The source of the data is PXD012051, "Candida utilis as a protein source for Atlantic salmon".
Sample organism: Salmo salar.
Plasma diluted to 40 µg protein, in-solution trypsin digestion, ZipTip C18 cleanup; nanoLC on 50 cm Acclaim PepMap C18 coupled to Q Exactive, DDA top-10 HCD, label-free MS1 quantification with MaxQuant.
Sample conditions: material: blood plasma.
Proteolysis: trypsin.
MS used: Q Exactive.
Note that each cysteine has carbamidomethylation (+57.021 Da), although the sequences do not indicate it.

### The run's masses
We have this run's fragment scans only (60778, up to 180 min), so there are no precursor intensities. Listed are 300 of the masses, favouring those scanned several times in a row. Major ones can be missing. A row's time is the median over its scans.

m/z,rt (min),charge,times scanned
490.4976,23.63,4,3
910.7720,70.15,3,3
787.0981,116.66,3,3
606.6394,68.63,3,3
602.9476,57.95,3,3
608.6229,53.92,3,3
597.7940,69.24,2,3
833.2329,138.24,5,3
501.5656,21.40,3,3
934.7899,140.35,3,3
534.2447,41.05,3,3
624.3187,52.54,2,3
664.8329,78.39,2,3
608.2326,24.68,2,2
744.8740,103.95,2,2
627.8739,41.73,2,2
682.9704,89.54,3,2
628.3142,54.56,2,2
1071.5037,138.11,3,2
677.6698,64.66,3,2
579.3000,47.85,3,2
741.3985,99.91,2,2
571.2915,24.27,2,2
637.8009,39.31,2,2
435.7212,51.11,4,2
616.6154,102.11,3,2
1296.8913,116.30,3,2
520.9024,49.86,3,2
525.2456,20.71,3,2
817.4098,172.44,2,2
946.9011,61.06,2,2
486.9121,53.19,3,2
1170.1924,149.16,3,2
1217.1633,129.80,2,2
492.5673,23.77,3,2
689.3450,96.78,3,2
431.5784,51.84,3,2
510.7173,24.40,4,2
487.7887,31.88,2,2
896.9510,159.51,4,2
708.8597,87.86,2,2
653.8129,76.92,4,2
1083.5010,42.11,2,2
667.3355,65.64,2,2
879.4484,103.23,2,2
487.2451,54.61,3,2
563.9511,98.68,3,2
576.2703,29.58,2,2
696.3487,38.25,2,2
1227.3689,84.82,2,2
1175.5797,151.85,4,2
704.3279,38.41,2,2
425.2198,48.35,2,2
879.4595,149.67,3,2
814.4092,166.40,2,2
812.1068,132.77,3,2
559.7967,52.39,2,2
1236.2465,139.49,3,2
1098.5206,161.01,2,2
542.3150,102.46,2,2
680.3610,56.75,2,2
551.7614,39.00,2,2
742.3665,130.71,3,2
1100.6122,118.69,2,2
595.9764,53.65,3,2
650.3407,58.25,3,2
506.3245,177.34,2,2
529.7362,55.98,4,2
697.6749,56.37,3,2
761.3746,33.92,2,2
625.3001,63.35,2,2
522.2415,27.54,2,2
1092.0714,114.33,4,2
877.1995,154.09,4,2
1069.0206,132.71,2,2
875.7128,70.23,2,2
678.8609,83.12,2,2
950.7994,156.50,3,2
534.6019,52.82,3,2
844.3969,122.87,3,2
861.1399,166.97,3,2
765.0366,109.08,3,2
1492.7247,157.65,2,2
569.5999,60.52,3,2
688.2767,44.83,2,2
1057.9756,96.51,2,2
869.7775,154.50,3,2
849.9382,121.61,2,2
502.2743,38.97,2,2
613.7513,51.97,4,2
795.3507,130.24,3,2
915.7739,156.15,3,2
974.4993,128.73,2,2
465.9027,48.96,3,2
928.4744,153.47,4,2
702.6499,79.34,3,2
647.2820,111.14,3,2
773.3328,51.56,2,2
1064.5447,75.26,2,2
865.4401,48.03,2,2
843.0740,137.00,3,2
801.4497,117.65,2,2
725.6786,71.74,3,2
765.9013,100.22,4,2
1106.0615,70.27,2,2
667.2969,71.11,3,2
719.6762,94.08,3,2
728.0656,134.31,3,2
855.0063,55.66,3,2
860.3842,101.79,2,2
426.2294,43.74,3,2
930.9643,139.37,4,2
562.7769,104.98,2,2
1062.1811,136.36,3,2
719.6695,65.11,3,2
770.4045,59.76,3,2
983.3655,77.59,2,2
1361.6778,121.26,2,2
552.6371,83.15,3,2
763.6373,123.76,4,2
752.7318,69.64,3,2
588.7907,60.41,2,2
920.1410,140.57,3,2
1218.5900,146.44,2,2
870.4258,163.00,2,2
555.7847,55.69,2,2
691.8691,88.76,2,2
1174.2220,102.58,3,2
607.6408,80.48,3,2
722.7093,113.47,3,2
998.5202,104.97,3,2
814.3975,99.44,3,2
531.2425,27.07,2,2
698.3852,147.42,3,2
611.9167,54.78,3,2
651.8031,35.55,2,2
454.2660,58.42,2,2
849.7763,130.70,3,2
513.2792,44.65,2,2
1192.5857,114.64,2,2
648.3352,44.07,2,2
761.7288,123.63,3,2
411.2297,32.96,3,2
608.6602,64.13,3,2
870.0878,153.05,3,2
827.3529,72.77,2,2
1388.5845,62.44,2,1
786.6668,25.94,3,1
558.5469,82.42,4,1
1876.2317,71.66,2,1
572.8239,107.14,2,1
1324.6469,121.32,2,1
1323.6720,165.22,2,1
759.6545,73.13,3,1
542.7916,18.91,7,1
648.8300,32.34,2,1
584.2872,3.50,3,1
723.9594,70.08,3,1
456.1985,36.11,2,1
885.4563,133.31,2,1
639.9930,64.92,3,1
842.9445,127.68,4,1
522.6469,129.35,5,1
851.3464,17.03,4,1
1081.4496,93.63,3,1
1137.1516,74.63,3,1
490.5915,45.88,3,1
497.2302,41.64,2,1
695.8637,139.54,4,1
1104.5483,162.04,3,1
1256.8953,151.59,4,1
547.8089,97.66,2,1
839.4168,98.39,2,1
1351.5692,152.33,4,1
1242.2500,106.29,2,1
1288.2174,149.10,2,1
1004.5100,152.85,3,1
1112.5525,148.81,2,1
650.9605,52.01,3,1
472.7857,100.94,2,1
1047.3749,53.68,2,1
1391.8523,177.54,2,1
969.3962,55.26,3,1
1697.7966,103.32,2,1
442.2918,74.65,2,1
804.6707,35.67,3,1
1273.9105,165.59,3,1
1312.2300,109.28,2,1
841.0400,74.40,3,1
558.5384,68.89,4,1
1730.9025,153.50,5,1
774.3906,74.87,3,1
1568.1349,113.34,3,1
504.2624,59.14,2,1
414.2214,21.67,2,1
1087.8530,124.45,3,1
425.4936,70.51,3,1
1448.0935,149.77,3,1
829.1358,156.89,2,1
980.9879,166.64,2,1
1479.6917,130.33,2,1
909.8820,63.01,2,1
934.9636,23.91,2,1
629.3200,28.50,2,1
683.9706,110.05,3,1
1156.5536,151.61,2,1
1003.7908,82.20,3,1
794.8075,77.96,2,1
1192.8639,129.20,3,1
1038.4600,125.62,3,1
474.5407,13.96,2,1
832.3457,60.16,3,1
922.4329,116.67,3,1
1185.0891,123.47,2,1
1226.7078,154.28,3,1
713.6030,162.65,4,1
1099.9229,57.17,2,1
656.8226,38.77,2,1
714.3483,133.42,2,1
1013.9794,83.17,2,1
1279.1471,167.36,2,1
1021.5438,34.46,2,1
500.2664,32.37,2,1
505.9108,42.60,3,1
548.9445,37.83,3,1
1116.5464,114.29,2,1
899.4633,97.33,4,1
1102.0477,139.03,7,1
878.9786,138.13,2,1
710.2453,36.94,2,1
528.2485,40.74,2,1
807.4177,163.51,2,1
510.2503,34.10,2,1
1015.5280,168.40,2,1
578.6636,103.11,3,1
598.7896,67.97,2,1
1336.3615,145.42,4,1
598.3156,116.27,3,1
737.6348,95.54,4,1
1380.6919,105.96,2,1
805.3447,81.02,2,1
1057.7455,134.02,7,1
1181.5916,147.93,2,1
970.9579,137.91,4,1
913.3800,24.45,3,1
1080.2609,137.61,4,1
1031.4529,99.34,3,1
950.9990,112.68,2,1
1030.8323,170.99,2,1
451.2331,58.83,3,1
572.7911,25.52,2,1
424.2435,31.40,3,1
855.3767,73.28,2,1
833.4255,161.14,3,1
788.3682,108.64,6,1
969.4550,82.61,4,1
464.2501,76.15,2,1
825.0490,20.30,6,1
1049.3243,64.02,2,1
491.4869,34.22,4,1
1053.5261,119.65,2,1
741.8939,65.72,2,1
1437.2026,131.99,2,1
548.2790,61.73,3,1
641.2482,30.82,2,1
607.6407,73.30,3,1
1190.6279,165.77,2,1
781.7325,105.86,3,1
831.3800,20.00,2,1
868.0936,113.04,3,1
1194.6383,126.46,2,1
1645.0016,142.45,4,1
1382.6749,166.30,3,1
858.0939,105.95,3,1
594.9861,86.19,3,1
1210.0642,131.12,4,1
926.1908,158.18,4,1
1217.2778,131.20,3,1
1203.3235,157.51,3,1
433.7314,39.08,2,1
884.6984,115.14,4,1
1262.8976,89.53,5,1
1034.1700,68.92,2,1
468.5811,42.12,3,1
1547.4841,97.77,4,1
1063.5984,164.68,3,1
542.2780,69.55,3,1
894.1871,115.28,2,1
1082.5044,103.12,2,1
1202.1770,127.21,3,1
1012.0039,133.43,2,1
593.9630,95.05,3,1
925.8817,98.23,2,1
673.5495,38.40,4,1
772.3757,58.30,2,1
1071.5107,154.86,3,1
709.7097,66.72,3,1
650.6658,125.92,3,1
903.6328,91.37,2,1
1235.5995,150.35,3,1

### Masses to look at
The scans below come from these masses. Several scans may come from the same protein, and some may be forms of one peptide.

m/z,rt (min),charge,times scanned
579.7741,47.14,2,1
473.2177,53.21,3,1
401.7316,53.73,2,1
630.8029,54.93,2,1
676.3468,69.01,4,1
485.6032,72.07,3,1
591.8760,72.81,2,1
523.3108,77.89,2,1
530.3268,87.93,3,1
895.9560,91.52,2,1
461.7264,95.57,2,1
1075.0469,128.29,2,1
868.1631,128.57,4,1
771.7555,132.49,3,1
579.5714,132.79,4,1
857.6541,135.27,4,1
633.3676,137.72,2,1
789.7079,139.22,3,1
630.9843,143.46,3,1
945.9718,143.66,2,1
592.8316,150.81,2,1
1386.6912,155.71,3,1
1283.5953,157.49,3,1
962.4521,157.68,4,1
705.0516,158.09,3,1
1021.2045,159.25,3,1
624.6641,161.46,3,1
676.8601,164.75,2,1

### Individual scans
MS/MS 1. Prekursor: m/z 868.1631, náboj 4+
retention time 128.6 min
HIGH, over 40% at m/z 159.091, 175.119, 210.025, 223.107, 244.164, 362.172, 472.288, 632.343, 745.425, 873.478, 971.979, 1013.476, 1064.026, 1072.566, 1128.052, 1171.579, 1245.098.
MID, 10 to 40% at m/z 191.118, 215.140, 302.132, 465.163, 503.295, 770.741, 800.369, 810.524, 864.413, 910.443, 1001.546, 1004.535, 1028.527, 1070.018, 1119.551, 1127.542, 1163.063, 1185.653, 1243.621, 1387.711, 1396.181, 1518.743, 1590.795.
Assignment: LTM[Oxidation]WMSDVFSEAIS[Formyl]THAMSDIAQQIEEAKR
Conf.: 60%
Other contenders: LTMWM[Oxidation]SDVFSEAIS[Formyl]THAMSDIAQQIEEAKR 15%; LTM[Oxidation]WMSDVFSEAIST[Formyl]HAMSDIAQQIEEAKR 10%; another sequence or form 15%
Protein: Apolipoprotein B-100 (LOC106571178, A0A1S3M854)
Fragment matches (top candidate):
  159.09 W immonium
  175.12 y1
  215.14 b2
  302.13 internal-SDV
  362.17 b3
  465.16 internal-M[Oxidation]WM
  503.30 y4
  632.34 y5
  745.43 y6
  873.48 y7
  971.98 y17²⁺
  1001.55 y8
  1028.53 y18²⁺
  1064.03 y19²⁺
  1072.57 y9
  1119.55 y20-H2O²⁺
  1163.06 y21-H2O²⁺
  1185.65 y10
  1387.71 y12
  1396.18 y25²⁺
  1518.74 y13

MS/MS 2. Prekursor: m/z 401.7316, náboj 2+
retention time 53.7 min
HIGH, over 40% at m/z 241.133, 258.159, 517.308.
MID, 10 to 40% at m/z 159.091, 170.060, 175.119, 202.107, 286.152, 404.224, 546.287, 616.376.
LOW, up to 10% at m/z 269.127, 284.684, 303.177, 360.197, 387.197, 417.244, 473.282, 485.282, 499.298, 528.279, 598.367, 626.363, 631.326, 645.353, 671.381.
Assignment: WVLTAGR
Conf.: 99%
Protein: Haptoglobin-like (LOC106598822, A0A1S3R0A6)
Fragment matches:
  159.09 W immonium
  175.12 y1
  258.16 a2
  286.15 b2
  303.18 y3
  387.20 y4-NH3
  404.22 y4
  499.30 y5-H2O
  517.31 y5
  598.37 y6-H2O
  616.38 y6

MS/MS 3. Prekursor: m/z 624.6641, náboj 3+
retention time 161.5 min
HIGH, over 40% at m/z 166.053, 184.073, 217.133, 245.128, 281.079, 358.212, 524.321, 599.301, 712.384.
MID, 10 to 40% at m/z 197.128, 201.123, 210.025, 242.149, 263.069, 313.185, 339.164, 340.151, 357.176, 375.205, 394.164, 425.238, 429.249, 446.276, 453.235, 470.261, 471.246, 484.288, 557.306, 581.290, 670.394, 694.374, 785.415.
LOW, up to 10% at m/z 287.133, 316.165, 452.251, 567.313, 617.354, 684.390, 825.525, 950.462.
Assignment: QIDIEIPIPFIAQLDM[Oxidation]
Conf.: 99%
Protein: Apolipoprotein B-100 (LOC106571178, A0A1S3M854)
Fragment matches:
  166.05 y1
  242.15 b2
  263.07 y2-H2O
  281.08 y2
  313.19 internal-IAQ
  339.16 b3-H2O
  340.15 b3-NH3
  357.18 b3
  358.21 internal-IPF
  394.16 y3
  429.25 internal-PFIA
  452.25 b4-H2O
  453.24 b4-NH3
  470.26 b4
  471.25 internal-IDIE
  557.31 internal-PFIAQ
  581.29 b5-H2O
  599.30 b5
  670.39 internal-PFIAQL
  684.39 a6
  694.37 b6-H2O
  712.38 b6
  950.46 y8

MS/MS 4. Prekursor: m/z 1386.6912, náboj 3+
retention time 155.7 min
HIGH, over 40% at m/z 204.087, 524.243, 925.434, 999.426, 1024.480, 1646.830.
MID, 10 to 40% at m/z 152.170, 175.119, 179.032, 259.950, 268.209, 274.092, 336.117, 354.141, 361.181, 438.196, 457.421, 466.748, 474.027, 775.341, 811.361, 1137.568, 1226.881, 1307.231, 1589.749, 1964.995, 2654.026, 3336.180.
Assignment: EDFHPMEIPADATLLGQVILGSSSGPGQGLLVNTWYGER at M+3
Conf.: 60%
Other contenders: another sequence or form 40%
Protein: Ependymin (EPD, B5XCW9), if the peptide is right
Fragment matches:
  175.12 y1
  361.18 y3
  524.24 y4
  775.34 b14-H2O²⁺
  811.36 y6
  999.43 b8
  1024.48 y8
  1137.57 y9
  1646.83 y15

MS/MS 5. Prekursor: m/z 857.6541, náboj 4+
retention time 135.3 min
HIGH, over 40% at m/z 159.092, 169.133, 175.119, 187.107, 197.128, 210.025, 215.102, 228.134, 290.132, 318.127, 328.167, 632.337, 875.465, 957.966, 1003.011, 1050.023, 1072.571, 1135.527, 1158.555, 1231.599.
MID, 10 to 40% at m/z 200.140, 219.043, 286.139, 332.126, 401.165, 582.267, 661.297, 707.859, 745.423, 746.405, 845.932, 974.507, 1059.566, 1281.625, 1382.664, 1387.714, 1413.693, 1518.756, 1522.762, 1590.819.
Assignment: LTMWMSDVFSEAISTHAMSDIAQQIEEAKR at M+2
Conf.: 90%
Protein: Apolipoprotein B-100 (LOC106571178, A0A1S3M854)
Fragment matches:
  159.09 W immonium
  175.12 y1
  197.13 b2-H2O
  328.17 b3-H2O
  632.34 y5
  745.42 y6
  957.97 y17²⁺
  1050.02 y19²⁺
  1072.57 y9
  1231.60 y22²⁺
  1387.71 y12
  1518.76 y13

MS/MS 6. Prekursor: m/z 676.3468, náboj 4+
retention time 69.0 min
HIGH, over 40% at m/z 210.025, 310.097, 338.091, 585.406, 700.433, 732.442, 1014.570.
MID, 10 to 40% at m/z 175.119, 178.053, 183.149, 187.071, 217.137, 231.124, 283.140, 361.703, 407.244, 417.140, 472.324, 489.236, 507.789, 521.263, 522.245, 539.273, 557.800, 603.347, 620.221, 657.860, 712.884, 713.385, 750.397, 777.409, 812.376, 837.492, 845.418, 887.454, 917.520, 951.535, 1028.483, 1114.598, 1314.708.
Assignment: QYKHPLYDSQQSLYNHDIALLR
Conf.: 90%
Protein: Coagulation factor IX (f9a, A0A1S3STQ4)
Fragment matches:
  175.12 y1
  472.32 y4
  489.24 internal-PLYD
  539.27 b4-H2O
  557.80 y9²⁺
  585.41 y5
  657.86 y11²⁺
  700.43 y6
  712.88 y12-H2O²⁺
  750.40 b6-NH3
  777.41 y13-NH3²⁺
  837.49 y7
  951.54 y8
  1028.48 b8-NH3
  1114.60 y9
  1314.71 y11

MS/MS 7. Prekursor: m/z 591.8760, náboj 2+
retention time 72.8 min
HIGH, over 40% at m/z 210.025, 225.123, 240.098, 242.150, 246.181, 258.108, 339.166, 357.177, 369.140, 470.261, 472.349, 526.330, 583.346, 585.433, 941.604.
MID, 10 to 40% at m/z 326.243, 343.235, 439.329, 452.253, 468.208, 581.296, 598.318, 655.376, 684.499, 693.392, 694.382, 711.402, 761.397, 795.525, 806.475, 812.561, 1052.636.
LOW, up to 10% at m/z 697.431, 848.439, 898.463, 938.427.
Assignment: IQEQVIIIVK
Conf.: 99%
Protein: Apolipoprotein B-100 (LOC106571178, A0A1S3M854)
Fragment matches:
  225.12 b2-NH3
  240.10 internal-QE-H2O
  242.15 b2
  246.18 y2
  258.11 internal-QE
  326.24 internal-VII
  339.17 internal-EQV-H2O
  357.18 internal-EQV
  439.33 internal-VIII
  470.26 internal-EQVI
  472.35 y4
  526.33 y9-H2O²⁺
  581.30 b5-NH3
  585.43 y5
  598.32 b5
  684.50 y6
  693.39 b6-H2O
  694.38 b6-NH3
  711.40 b6
  806.48 b7-H2O
  812.56 y7
  941.60 y8
  1052.64 y9-NH3

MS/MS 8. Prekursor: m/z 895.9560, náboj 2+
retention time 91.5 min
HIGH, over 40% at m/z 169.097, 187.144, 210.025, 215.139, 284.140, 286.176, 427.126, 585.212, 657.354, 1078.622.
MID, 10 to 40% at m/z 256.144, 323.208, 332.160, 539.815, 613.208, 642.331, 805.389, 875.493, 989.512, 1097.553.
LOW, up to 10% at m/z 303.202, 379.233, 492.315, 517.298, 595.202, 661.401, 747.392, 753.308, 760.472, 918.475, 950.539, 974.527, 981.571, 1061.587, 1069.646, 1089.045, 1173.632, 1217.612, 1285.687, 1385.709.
Assignment: no peptide assigned

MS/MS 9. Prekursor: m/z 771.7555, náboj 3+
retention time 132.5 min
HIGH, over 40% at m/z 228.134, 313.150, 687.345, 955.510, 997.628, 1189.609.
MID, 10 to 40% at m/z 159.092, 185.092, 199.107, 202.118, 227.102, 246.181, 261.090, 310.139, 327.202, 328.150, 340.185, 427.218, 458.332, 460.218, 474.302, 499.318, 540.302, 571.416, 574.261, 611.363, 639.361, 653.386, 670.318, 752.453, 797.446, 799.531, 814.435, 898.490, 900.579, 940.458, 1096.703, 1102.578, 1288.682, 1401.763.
Assignment: LNVQTTWNMEVPTEVLLVVK
Conf.: 90%
Protein: Apolipoprotein B-100 (LOC106571178, A0A1S3M854)
Fragment matches:
  159.09 W immonium
  228.13 b2
  246.18 y2
  310.14 internal-PTE-H2O
  327.20 b3
  328.15 internal-PTE
  427.22 internal-EVPT
  458.33 y4
  499.32 y9²⁺
  540.30 internal-PTEVL
  571.42 y5
  653.39 internal-PTEVLL
  799.53 y7
  900.58 y8
  940.46 b8-NH3
  997.63 y9
  1096.70 y10

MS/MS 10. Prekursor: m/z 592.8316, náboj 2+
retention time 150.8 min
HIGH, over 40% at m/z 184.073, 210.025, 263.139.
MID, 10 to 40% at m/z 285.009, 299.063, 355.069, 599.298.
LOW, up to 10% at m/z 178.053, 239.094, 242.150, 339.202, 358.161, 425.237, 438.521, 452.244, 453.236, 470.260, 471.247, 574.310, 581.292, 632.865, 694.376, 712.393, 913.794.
Against scan 3, the neutral mass is about 687.32 Da lighter. Shared peaks include scan 3's b2, b4, b5 and b6. Moved by the same mass: scan 3's y8 to 263.14 (y2 here).
Assignment: QIDIEIPIPF
Conf.: 99%
Protein: Apolipoprotein B-100 (LOC106571178, A0A1S3M854)
Fragment matches:
  242.15 b2
  263.14 y2
  358.16 internal-DIE
  452.24 b4-H2O
  453.24 b4-NH3
  470.26 b4
  471.25 internal-IDIE
  581.29 b5-H2O
  599.30 b5
  694.38 b6-H2O
  712.39 b6

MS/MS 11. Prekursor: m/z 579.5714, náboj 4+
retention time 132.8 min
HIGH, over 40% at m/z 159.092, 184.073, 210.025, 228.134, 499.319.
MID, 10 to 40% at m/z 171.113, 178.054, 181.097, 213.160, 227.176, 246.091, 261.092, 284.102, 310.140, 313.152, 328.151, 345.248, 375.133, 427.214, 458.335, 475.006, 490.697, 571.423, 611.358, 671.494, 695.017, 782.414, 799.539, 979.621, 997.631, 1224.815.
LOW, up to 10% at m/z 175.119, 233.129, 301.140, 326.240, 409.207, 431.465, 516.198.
Assignment: LNVQTTWNMEVPTEVLLVVK at M+2
Conf.: 90%
Protein: Apolipoprotein B-100 (LOC106571178, A0A1S3M854)
Fragment matches:
  159.09 W immonium
  228.13 b2
  310.14 internal-PTE-H2O
  328.15 internal-PTE
  345.25 y3
  375.13 internal-NME
  458.34 y4
  499.32 y9²⁺
  571.42 y5
  799.54 y7
  979.62 y9-H2O
  997.63 y9

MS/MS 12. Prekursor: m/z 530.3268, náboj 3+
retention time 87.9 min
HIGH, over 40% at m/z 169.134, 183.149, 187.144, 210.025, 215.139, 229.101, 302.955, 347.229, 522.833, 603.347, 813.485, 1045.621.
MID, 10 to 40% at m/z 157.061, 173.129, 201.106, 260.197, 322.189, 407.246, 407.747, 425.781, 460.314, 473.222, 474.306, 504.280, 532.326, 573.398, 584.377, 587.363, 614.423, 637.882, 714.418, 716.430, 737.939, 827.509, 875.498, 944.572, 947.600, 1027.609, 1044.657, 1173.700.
Assignment: LTVTKTEELIISLK at M+1
Conf.: 99%
Protein: Apolipoprotein B-100 (LOC106571178, A0A1S3M854)
Fragment matches:
  187.14 a2
  215.14 b2
  260.20 y2
  347.23 y3
  460.31 y4
  473.22 internal-TEEL
  573.40 y5
  587.36 y10²⁺
  637.88 y11²⁺
  737.94 y13²⁺
  944.57 y8
  1027.61 y9-H2O
  1045.62 y9
  1173.70 y10

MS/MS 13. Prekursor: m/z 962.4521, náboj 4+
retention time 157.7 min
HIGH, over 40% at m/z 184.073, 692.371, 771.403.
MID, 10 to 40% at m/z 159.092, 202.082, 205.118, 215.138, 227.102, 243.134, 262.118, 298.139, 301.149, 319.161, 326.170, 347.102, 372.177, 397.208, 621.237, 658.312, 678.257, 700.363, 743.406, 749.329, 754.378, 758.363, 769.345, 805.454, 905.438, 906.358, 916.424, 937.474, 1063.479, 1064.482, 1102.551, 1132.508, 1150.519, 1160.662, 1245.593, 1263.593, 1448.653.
Assignment: APEVFNLPSFCEGVELEEAPEGQKNDFFSLFNSV
Conf.: 90%
Protein: Ependymin-1 (EPD1, B5X8W5)
Fragment matches:
  205.12 y2
  298.14 b3
  301.15 y3-H2O
  319.16 y3
  326.17 internal-PEV
  347.10 internal-CEG
  372.18 internal-ELE
  397.21 b4
  621.24 internal-PSFCE
  658.31 b6
  678.26 internal-PSFCEG
  700.36 internal-PEVFNL
  743.41 a7
  754.38 b7-NH3
  771.40 b7
  937.47 b9-H2O
  1102.55 b10
  1448.65 b13

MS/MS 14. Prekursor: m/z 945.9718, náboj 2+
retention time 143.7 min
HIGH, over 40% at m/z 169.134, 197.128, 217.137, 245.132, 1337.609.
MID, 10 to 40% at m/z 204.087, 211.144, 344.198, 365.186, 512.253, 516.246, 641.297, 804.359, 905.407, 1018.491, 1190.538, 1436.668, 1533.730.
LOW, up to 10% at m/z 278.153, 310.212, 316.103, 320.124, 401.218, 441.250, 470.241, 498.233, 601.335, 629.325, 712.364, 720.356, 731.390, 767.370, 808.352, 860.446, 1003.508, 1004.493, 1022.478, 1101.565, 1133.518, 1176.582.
Assignment: IMIPVFGDLTYEFSMK
Conf.: 99%
Protein: Apolipoprotein B-100 (LOC106571178, A0A1S3M854)
Fragment matches:
  169.13 internal-PV-CO
  197.13 internal-PV
  211.14 internal-IP
  217.14 a2
  245.13 b2
  278.15 y2
  310.21 internal-IPV
  320.12 internal-FGD
  344.20 internal-PVF
  365.19 y3
  401.22 internal-PVFG
  441.25 internal-MIPV
  512.25 y4
  516.25 internal-PVFGD
  629.33 internal-PVFGDL
  641.30 y5
  767.37 y13²⁺
  804.36 y6
  905.41 y7
  1018.49 y8
  1133.52 y9
  1190.54 y10
  1337.61 y11
  1436.67 y12
  1533.73 y13

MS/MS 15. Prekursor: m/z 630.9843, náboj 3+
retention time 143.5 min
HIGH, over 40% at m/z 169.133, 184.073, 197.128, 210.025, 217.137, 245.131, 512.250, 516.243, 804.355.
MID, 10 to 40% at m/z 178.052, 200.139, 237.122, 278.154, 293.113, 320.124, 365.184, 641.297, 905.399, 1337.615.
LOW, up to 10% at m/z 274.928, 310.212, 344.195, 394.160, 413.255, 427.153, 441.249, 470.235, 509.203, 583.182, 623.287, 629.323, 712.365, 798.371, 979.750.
Same neutral mass as scan 14, at another charge and at about the same time. Recurring here: scan 14's b2, y2, y3, y4, y5, y6, y7 and y11.
Assignment: IMIPVFGDLTYEFSMK
Conf.: 99%
Protein: Apolipoprotein B-100 (LOC106571178, A0A1S3M854)
Fragment matches:
  217.14 a2
  245.13 b2
  278.15 y2
  310.21 internal-IPV
  320.12 internal-FGD
  344.20 internal-PVF
  365.18 y3
  394.16 internal-TYE
  441.25 internal-MIPV
  512.25 y4
  516.24 internal-PVFGD
  623.29 y5-H2O
  629.32 internal-PVFGDL
  641.30 y5
  804.36 y6
  905.40 y7
  1337.62 y11

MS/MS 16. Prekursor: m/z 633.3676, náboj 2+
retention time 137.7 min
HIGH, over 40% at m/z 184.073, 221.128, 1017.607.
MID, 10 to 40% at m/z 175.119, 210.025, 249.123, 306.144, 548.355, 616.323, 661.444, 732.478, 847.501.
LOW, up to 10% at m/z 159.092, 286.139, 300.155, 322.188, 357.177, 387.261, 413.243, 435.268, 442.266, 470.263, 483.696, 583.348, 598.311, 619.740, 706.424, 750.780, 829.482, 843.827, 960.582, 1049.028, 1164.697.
Assignment: TFGLDALLLFR
Conf.: 99%
Protein: Ependymin (EPD, B5XCW9)
Fragment matches:
  175.12 y1
  221.13 a2
  249.12 b2
  286.14 internal-GLD
  300.16 internal-LDA
  306.14 b3
  322.19 y2
  357.18 internal-GLDA
  435.27 y3
  548.36 y4
  661.44 y5
  732.48 y6
  829.48 y7-H2O
  847.50 y7
  960.58 y8
  1017.61 y9

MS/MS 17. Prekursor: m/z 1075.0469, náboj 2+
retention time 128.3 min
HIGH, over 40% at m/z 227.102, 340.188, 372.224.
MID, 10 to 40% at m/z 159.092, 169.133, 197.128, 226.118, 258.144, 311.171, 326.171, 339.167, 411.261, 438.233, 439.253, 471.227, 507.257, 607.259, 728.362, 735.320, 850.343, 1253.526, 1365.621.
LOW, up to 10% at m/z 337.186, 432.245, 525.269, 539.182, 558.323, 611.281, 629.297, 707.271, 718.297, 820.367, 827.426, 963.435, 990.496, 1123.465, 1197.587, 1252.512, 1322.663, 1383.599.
Assignment: VPEIMSAVYMEDILSVPQK
Conf.: 99%
Protein: Apolipoprotein B-100 (LOC106571178, A0A1S3M854)
Fragment matches:
  169.13 a2
  197.13 b2
  258.14 y2-NH3
  326.17 b3
  340.19 internal-PEI
  372.22 y3
  411.26 a4
  439.25 b4
  471.23 internal-PEIM
  539.18 internal-YMED
  558.32 y5
  629.30 internal-PEIMSA
  728.36 b7
  827.43 b8
  990.50 b9
  1322.66 y11

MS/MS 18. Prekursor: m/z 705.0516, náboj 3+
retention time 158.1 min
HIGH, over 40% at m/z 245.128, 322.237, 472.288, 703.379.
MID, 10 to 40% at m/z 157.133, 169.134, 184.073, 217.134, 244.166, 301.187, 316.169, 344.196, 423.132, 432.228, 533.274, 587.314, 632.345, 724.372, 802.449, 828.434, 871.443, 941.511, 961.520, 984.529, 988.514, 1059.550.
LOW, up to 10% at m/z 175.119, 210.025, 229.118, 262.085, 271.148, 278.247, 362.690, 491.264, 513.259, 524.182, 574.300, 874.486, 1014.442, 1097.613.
Assignment: [Carbamyl]-LGWGAPVFLSGQAADGVLRR
Conf.: 25%
Other contenders: another sequence or form 75%
Protein: Coagulation factor IX (f9a, A0A1S3STQ4), if the peptide is right
Fragment matches:
  175.12 y1
  724.37 b7
  871.44 b8
  941.51 y18-H2O²⁺
  984.53 b9

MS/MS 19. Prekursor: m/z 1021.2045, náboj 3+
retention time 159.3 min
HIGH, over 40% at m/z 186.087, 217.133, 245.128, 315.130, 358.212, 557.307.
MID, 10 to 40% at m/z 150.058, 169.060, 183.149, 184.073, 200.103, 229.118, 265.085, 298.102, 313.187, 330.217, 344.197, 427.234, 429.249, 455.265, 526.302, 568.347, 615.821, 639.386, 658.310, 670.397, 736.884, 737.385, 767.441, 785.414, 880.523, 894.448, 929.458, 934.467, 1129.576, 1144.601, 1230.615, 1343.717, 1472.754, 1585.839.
Assignment: unknown

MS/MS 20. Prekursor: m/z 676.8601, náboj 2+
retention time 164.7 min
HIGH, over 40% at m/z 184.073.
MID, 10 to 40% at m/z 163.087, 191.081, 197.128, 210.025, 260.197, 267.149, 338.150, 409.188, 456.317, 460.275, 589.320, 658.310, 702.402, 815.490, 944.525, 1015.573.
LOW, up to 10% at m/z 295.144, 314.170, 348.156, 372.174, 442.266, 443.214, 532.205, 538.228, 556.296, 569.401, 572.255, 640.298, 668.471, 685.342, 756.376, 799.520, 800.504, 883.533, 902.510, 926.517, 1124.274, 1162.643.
Assignment: [Carbamyl]-FFAELIEEAIK
Conf.: 90%
Protein: Apolipoprotein B-100 (LOC106571178, A0A1S3M854)
Fragment matches:
  163.09 a1
  191.08 b1
  260.20 y2
  314.17 internal-AEL
  338.15 b2
  348.16 internal-FAE
  372.17 internal-IEE
  409.19 b3
  442.27 y4-H2O
  443.21 internal-IEEA
  460.28 y4
  538.23 b4
  589.32 y5
  702.40 y6
  815.49 y7
  926.52 y8-H2O
  944.53 y8
  1015.57 y9
  1162.64 y10

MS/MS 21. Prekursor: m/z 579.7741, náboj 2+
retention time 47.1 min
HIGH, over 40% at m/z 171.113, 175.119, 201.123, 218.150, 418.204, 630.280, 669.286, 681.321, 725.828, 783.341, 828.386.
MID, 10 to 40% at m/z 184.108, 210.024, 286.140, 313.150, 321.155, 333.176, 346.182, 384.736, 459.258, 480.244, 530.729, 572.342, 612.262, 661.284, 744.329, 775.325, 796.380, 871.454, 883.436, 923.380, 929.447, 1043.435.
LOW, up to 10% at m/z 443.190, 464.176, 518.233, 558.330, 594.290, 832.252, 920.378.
Assignment: QTTFSNFDAK
Conf.: 99%
Protein: Carbonic anhydrase (CAHZ, B5X3I8)
Fragment matches:
  201.12 y2-NH3
  218.15 y2
  313.15 b3-H2O
  333.18 y3
  464.18 internal-SNFD
  480.24 y4
  594.29 y5
  661.28 b6-H2O
  681.32 y6
  828.39 y7
  923.38 b8-H2O
  929.45 y8
Probable second peptide in the scan: GLDLNYCRNPDNER, 3+, precursor 579.27. Ions: b2 171.11, y1 175.12, b3 286.14, y3 418.20, y5 630.28, y6 744.33

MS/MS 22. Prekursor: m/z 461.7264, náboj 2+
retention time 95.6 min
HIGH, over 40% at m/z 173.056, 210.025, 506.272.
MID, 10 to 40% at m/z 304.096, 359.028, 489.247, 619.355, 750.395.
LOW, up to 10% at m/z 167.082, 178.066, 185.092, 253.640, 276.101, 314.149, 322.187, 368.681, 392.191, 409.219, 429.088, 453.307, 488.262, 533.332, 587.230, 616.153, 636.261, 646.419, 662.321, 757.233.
Assignment: MDGIPFSR
Conf.: 65%
Other contenders: another sequence or form 35%
Protein: Contactin-4-like isoform X1 (LOC106582845, A0A1S3P2R6), if the peptide is right
Fragment matches:
  253.64 y4²⁺
  276.10 a3
  304.10 b3
  392.19 y3-NH3
  409.22 y3
  488.26 y4-H2O
  489.25 y4-NH3
  506.27 y4
  619.36 y5

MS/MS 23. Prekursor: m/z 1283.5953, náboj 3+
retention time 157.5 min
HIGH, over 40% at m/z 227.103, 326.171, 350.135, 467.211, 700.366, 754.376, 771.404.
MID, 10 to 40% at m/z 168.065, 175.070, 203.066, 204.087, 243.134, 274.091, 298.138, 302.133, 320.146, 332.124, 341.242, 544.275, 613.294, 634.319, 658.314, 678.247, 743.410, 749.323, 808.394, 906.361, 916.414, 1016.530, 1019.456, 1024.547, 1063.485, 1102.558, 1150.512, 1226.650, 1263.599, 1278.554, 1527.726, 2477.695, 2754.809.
Assignment: APEVFNLPSFCEGVELEEAPEGQKNDFFSLFN[Deamidated]SV at M+1
Conf.: 60%
Other contenders: another sequence or form 40%
Protein: Ependymin-1 (EPD1, B5X8W5), if the peptide is right
Fragment matches:
  298.14 b3
  302.13 y3-H2O
  320.15 y3
  326.17 internal-PEV
  332.12 internal-FN[Deamidated]S-H2O
  350.14 internal-FN[Deamidated]S
  467.21 y4
  544.28 b5
  658.31 b6
  700.37 internal-PEVFNL
  743.41 a7
  754.38 b7-NH3
  771.40 b7
  1102.56 b10

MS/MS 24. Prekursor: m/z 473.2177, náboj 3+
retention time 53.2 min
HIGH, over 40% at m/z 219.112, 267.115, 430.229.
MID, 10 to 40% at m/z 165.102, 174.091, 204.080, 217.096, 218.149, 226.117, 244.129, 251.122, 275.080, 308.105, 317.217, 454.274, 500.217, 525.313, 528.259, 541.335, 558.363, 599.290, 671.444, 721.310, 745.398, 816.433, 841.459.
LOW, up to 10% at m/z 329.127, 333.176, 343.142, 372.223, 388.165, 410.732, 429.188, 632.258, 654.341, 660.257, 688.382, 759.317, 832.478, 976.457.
Assignment: YMFCAGYAHVAK
Conf.: 99%
Protein: Coagulation factor IX (f9a, A0A1S3STQ4)
Fragment matches:
  218.15 y2
  267.12 a2
  317.22 y3
  429.19 internal-GYAH
  454.27 y4
  525.31 y5
  688.38 y6
  745.40 y7
  816.43 y8
  976.46 y9

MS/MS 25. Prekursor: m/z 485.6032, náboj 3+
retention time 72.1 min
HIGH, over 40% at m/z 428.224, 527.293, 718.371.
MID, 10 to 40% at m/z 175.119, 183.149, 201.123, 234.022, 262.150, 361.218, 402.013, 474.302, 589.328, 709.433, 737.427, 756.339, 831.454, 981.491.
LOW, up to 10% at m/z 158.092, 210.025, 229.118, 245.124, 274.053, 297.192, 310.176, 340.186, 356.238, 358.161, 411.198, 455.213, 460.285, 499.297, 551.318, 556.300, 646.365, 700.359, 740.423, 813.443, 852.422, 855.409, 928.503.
Assignment: RVGDVPLEDIVSR
Conf.: 99%
Protein: Apolipoprotein B-100 (LOC106571178, A0A1S3M854)
Fragment matches:
  158.09 y1-NH3
  175.12 y1
  201.12 internal-DI-CO
  229.12 internal-DI
  245.12 y2-NH3
  262.15 y2
  340.19 internal-PLE
  358.16 internal-LED
  361.22 y3
  411.20 b4-NH3
  428.22 b4
  455.21 internal-PLED
  474.30 y4
  499.30 a5
  527.29 b5
  589.33 y5
  700.36 y6-H2O
  709.43 a7
  718.37 y6
  737.43 b7
  813.44 y7-H2O
  831.45 y7
  928.50 y8
  981.49 b9

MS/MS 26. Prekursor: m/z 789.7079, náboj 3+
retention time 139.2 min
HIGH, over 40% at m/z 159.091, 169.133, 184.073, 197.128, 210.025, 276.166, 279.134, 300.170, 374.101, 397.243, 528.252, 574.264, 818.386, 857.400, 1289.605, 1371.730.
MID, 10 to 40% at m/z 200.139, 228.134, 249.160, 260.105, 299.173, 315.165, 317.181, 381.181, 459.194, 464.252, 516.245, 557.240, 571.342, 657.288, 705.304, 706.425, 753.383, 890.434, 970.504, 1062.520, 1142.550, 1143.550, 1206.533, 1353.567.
Assignment: MQSNIMIPVFGDLTYEFSM[Oxidation]K
Conf.: 90%
Protein: Apolipoprotein B-100 (LOC106571178, A0A1S3M854)
Fragment matches:
  260.11 b2
  315.17 internal-SNI
  317.18 y3-CH4SO
  381.18 y3
  464.25 y4-CH4SO
  516.25 internal-PVFGD
  528.25 y4
  557.24 b5-NH3
  574.26 b5
  657.29 y5
  705.30 b6
  818.39 b7
  857.40 y7-CH4SO
  1206.53 y10
  1289.61 y11-CH4SO

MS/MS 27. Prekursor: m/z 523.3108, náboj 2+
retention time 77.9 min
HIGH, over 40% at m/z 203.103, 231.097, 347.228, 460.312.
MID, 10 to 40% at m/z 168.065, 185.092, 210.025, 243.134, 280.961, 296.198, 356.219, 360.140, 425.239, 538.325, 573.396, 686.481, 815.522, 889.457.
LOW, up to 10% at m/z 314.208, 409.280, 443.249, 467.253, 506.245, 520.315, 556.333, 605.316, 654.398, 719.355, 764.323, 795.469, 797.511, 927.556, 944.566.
Assignment: TEELIISLK
Conf.: 99%
Protein: Apolipoprotein B-100 (LOC106571178, A0A1S3M854)
Fragment matches:
  203.10 a2
  231.10 b2
  243.13 internal-EL
  296.20 internal-IIS-H2O
  314.21 internal-IIS
  347.23 y3
  356.22 internal-ELI
  360.14 b3
  460.31 y4
  573.40 y5
  686.48 y6
  797.51 y7-H2O
  815.52 y7
  944.57 y8

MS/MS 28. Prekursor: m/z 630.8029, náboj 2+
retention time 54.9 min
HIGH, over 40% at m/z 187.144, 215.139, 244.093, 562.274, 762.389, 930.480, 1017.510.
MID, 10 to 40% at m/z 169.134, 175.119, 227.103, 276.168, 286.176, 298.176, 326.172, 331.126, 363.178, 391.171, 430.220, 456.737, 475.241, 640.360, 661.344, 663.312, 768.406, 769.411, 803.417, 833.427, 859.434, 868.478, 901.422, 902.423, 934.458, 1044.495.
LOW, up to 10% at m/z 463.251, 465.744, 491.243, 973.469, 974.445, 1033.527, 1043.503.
Assignment: DQSPATVSGWGR
Conf.: 99%
Protein: Coagulation factor IX (f9a, A0A1S3STQ4)
Fragment matches:
  175.12 y1
  244.09 b2
  331.13 b3
  456.74 y9-H2O²⁺
  465.74 y9²⁺
  475.24 y4
  562.27 y5
  661.34 y6
  762.39 y7
  833.43 y8
  930.48 y9
  1017.51 y10

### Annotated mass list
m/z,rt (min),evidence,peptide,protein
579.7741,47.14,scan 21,QTTFSNFDAK,CAHZ
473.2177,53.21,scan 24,YMFCAGYAHVAK,f9a
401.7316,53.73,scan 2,WVLTAGR,Haptoglobin-like (A0A1S3R0A6)
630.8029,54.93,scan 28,DQSPATVSGWGR,f9a
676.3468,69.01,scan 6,QYKHPLYDSQQSLYNHDIALLR,f9a
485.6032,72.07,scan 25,RVGDVPLEDIVSR,Apolipoprotein B-100 (A0A1S3M854)
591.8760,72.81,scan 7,IQEQVIIIVK,Apolipoprotein B-100 (A0A1S3M854)
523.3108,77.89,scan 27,TEELIISLK,Apolipoprotein B-100 (A0A1S3M854)
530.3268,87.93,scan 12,LTVTKTEELIISLK at M+1,Apolipoprotein B-100 (A0A1S3M854)
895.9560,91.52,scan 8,unknown,-
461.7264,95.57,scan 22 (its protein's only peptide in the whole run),MDGIPFSR (uncertain),"Contactin-4-like isoform X1 (A0A1S3P2R6), if the peptide is right (rests on one peptide)"
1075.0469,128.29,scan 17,VPEIMSAVYMEDILSVPQK,Apolipoprotein B-100 (A0A1S3M854)
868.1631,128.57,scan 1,LTM[Oxidation]WMSDVFSEAIS[Formyl]THAMSDIAQQIEEAKR (site uncertain),Apolipoprotein B-100 (A0A1S3M854)
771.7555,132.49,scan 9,LNVQTTWNMEVPTEVLLVVK,Apolipoprotein B-100 (A0A1S3M854)
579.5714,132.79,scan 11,LNVQTTWNMEVPTEVLLVVK at M+2,Apolipoprotein B-100 (A0A1S3M854)
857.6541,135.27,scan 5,LTMWMSDVFSEAISTHAMSDIAQQIEEAKR at M+2,Apolipoprotein B-100 (A0A1S3M854)
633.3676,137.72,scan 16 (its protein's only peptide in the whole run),TFGLDALLLFR,EPD (rests on one peptide)
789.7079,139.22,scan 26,MQSNIMIPVFGDLTYEFSM[Oxidation]K,Apolipoprotein B-100 (A0A1S3M854)
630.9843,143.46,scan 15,IMIPVFGDLTYEFSMK,Apolipoprotein B-100 (A0A1S3M854)
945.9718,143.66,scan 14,IMIPVFGDLTYEFSMK,Apolipoprotein B-100 (A0A1S3M854)
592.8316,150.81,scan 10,QIDIEIPIPF,Apolipoprotein B-100 (A0A1S3M854)
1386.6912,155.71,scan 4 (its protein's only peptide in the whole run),EDFHPMEIPADATLLGQVILGSSSGPGQGLLVNTWYGER at M+3 (uncertain),"EPD, if the peptide is right (rests on one peptide)"
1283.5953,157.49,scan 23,APEVFNLPSFCEGVELEEAPEGQKNDFFSLFN[Deamidated]SV at M+1 (uncertain),"EPD1, if the peptide is right"
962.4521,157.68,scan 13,APEVFNLPSFCEGVELEEAPEGQKNDFFSLFNSV,EPD1
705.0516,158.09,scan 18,[Carbamyl]-LGWGAPVFLSGQAADGVLRR (only a guess),"f9a, if the peptide is right"
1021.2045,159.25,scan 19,unknown,-
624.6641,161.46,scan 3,QIDIEIPIPFIAQLDM[Oxidation],Apolipoprotein B-100 (A0A1S3M854)
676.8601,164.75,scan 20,[Carbamyl]-FFAELIEEAIK,Apolipoprotein B-100 (A0A1S3M854)

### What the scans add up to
- Scans 1, 3, 5, 7, 9, 10, 11, 12, 14, 15, 17, 20, 25, 26 and 27: 12 peptides of Apolipoprotein B-100 (LOC106571178, A0A1S3M854). These scans cover residues 2789-2808, 2972-2991, 2994-3012, 3103-3113, 3160-3182, 3189-3202, 3209-3238 and 3298-3313 of its 3313 residues.
- Scans 6, 24 and 28: 3 peptides of Coagulation factor IX (f9a, A0A1S3STQ4). These scans cover residues 323-344, 372-383 and 418-429 of its 496 residues. Scan 18 may belong here too.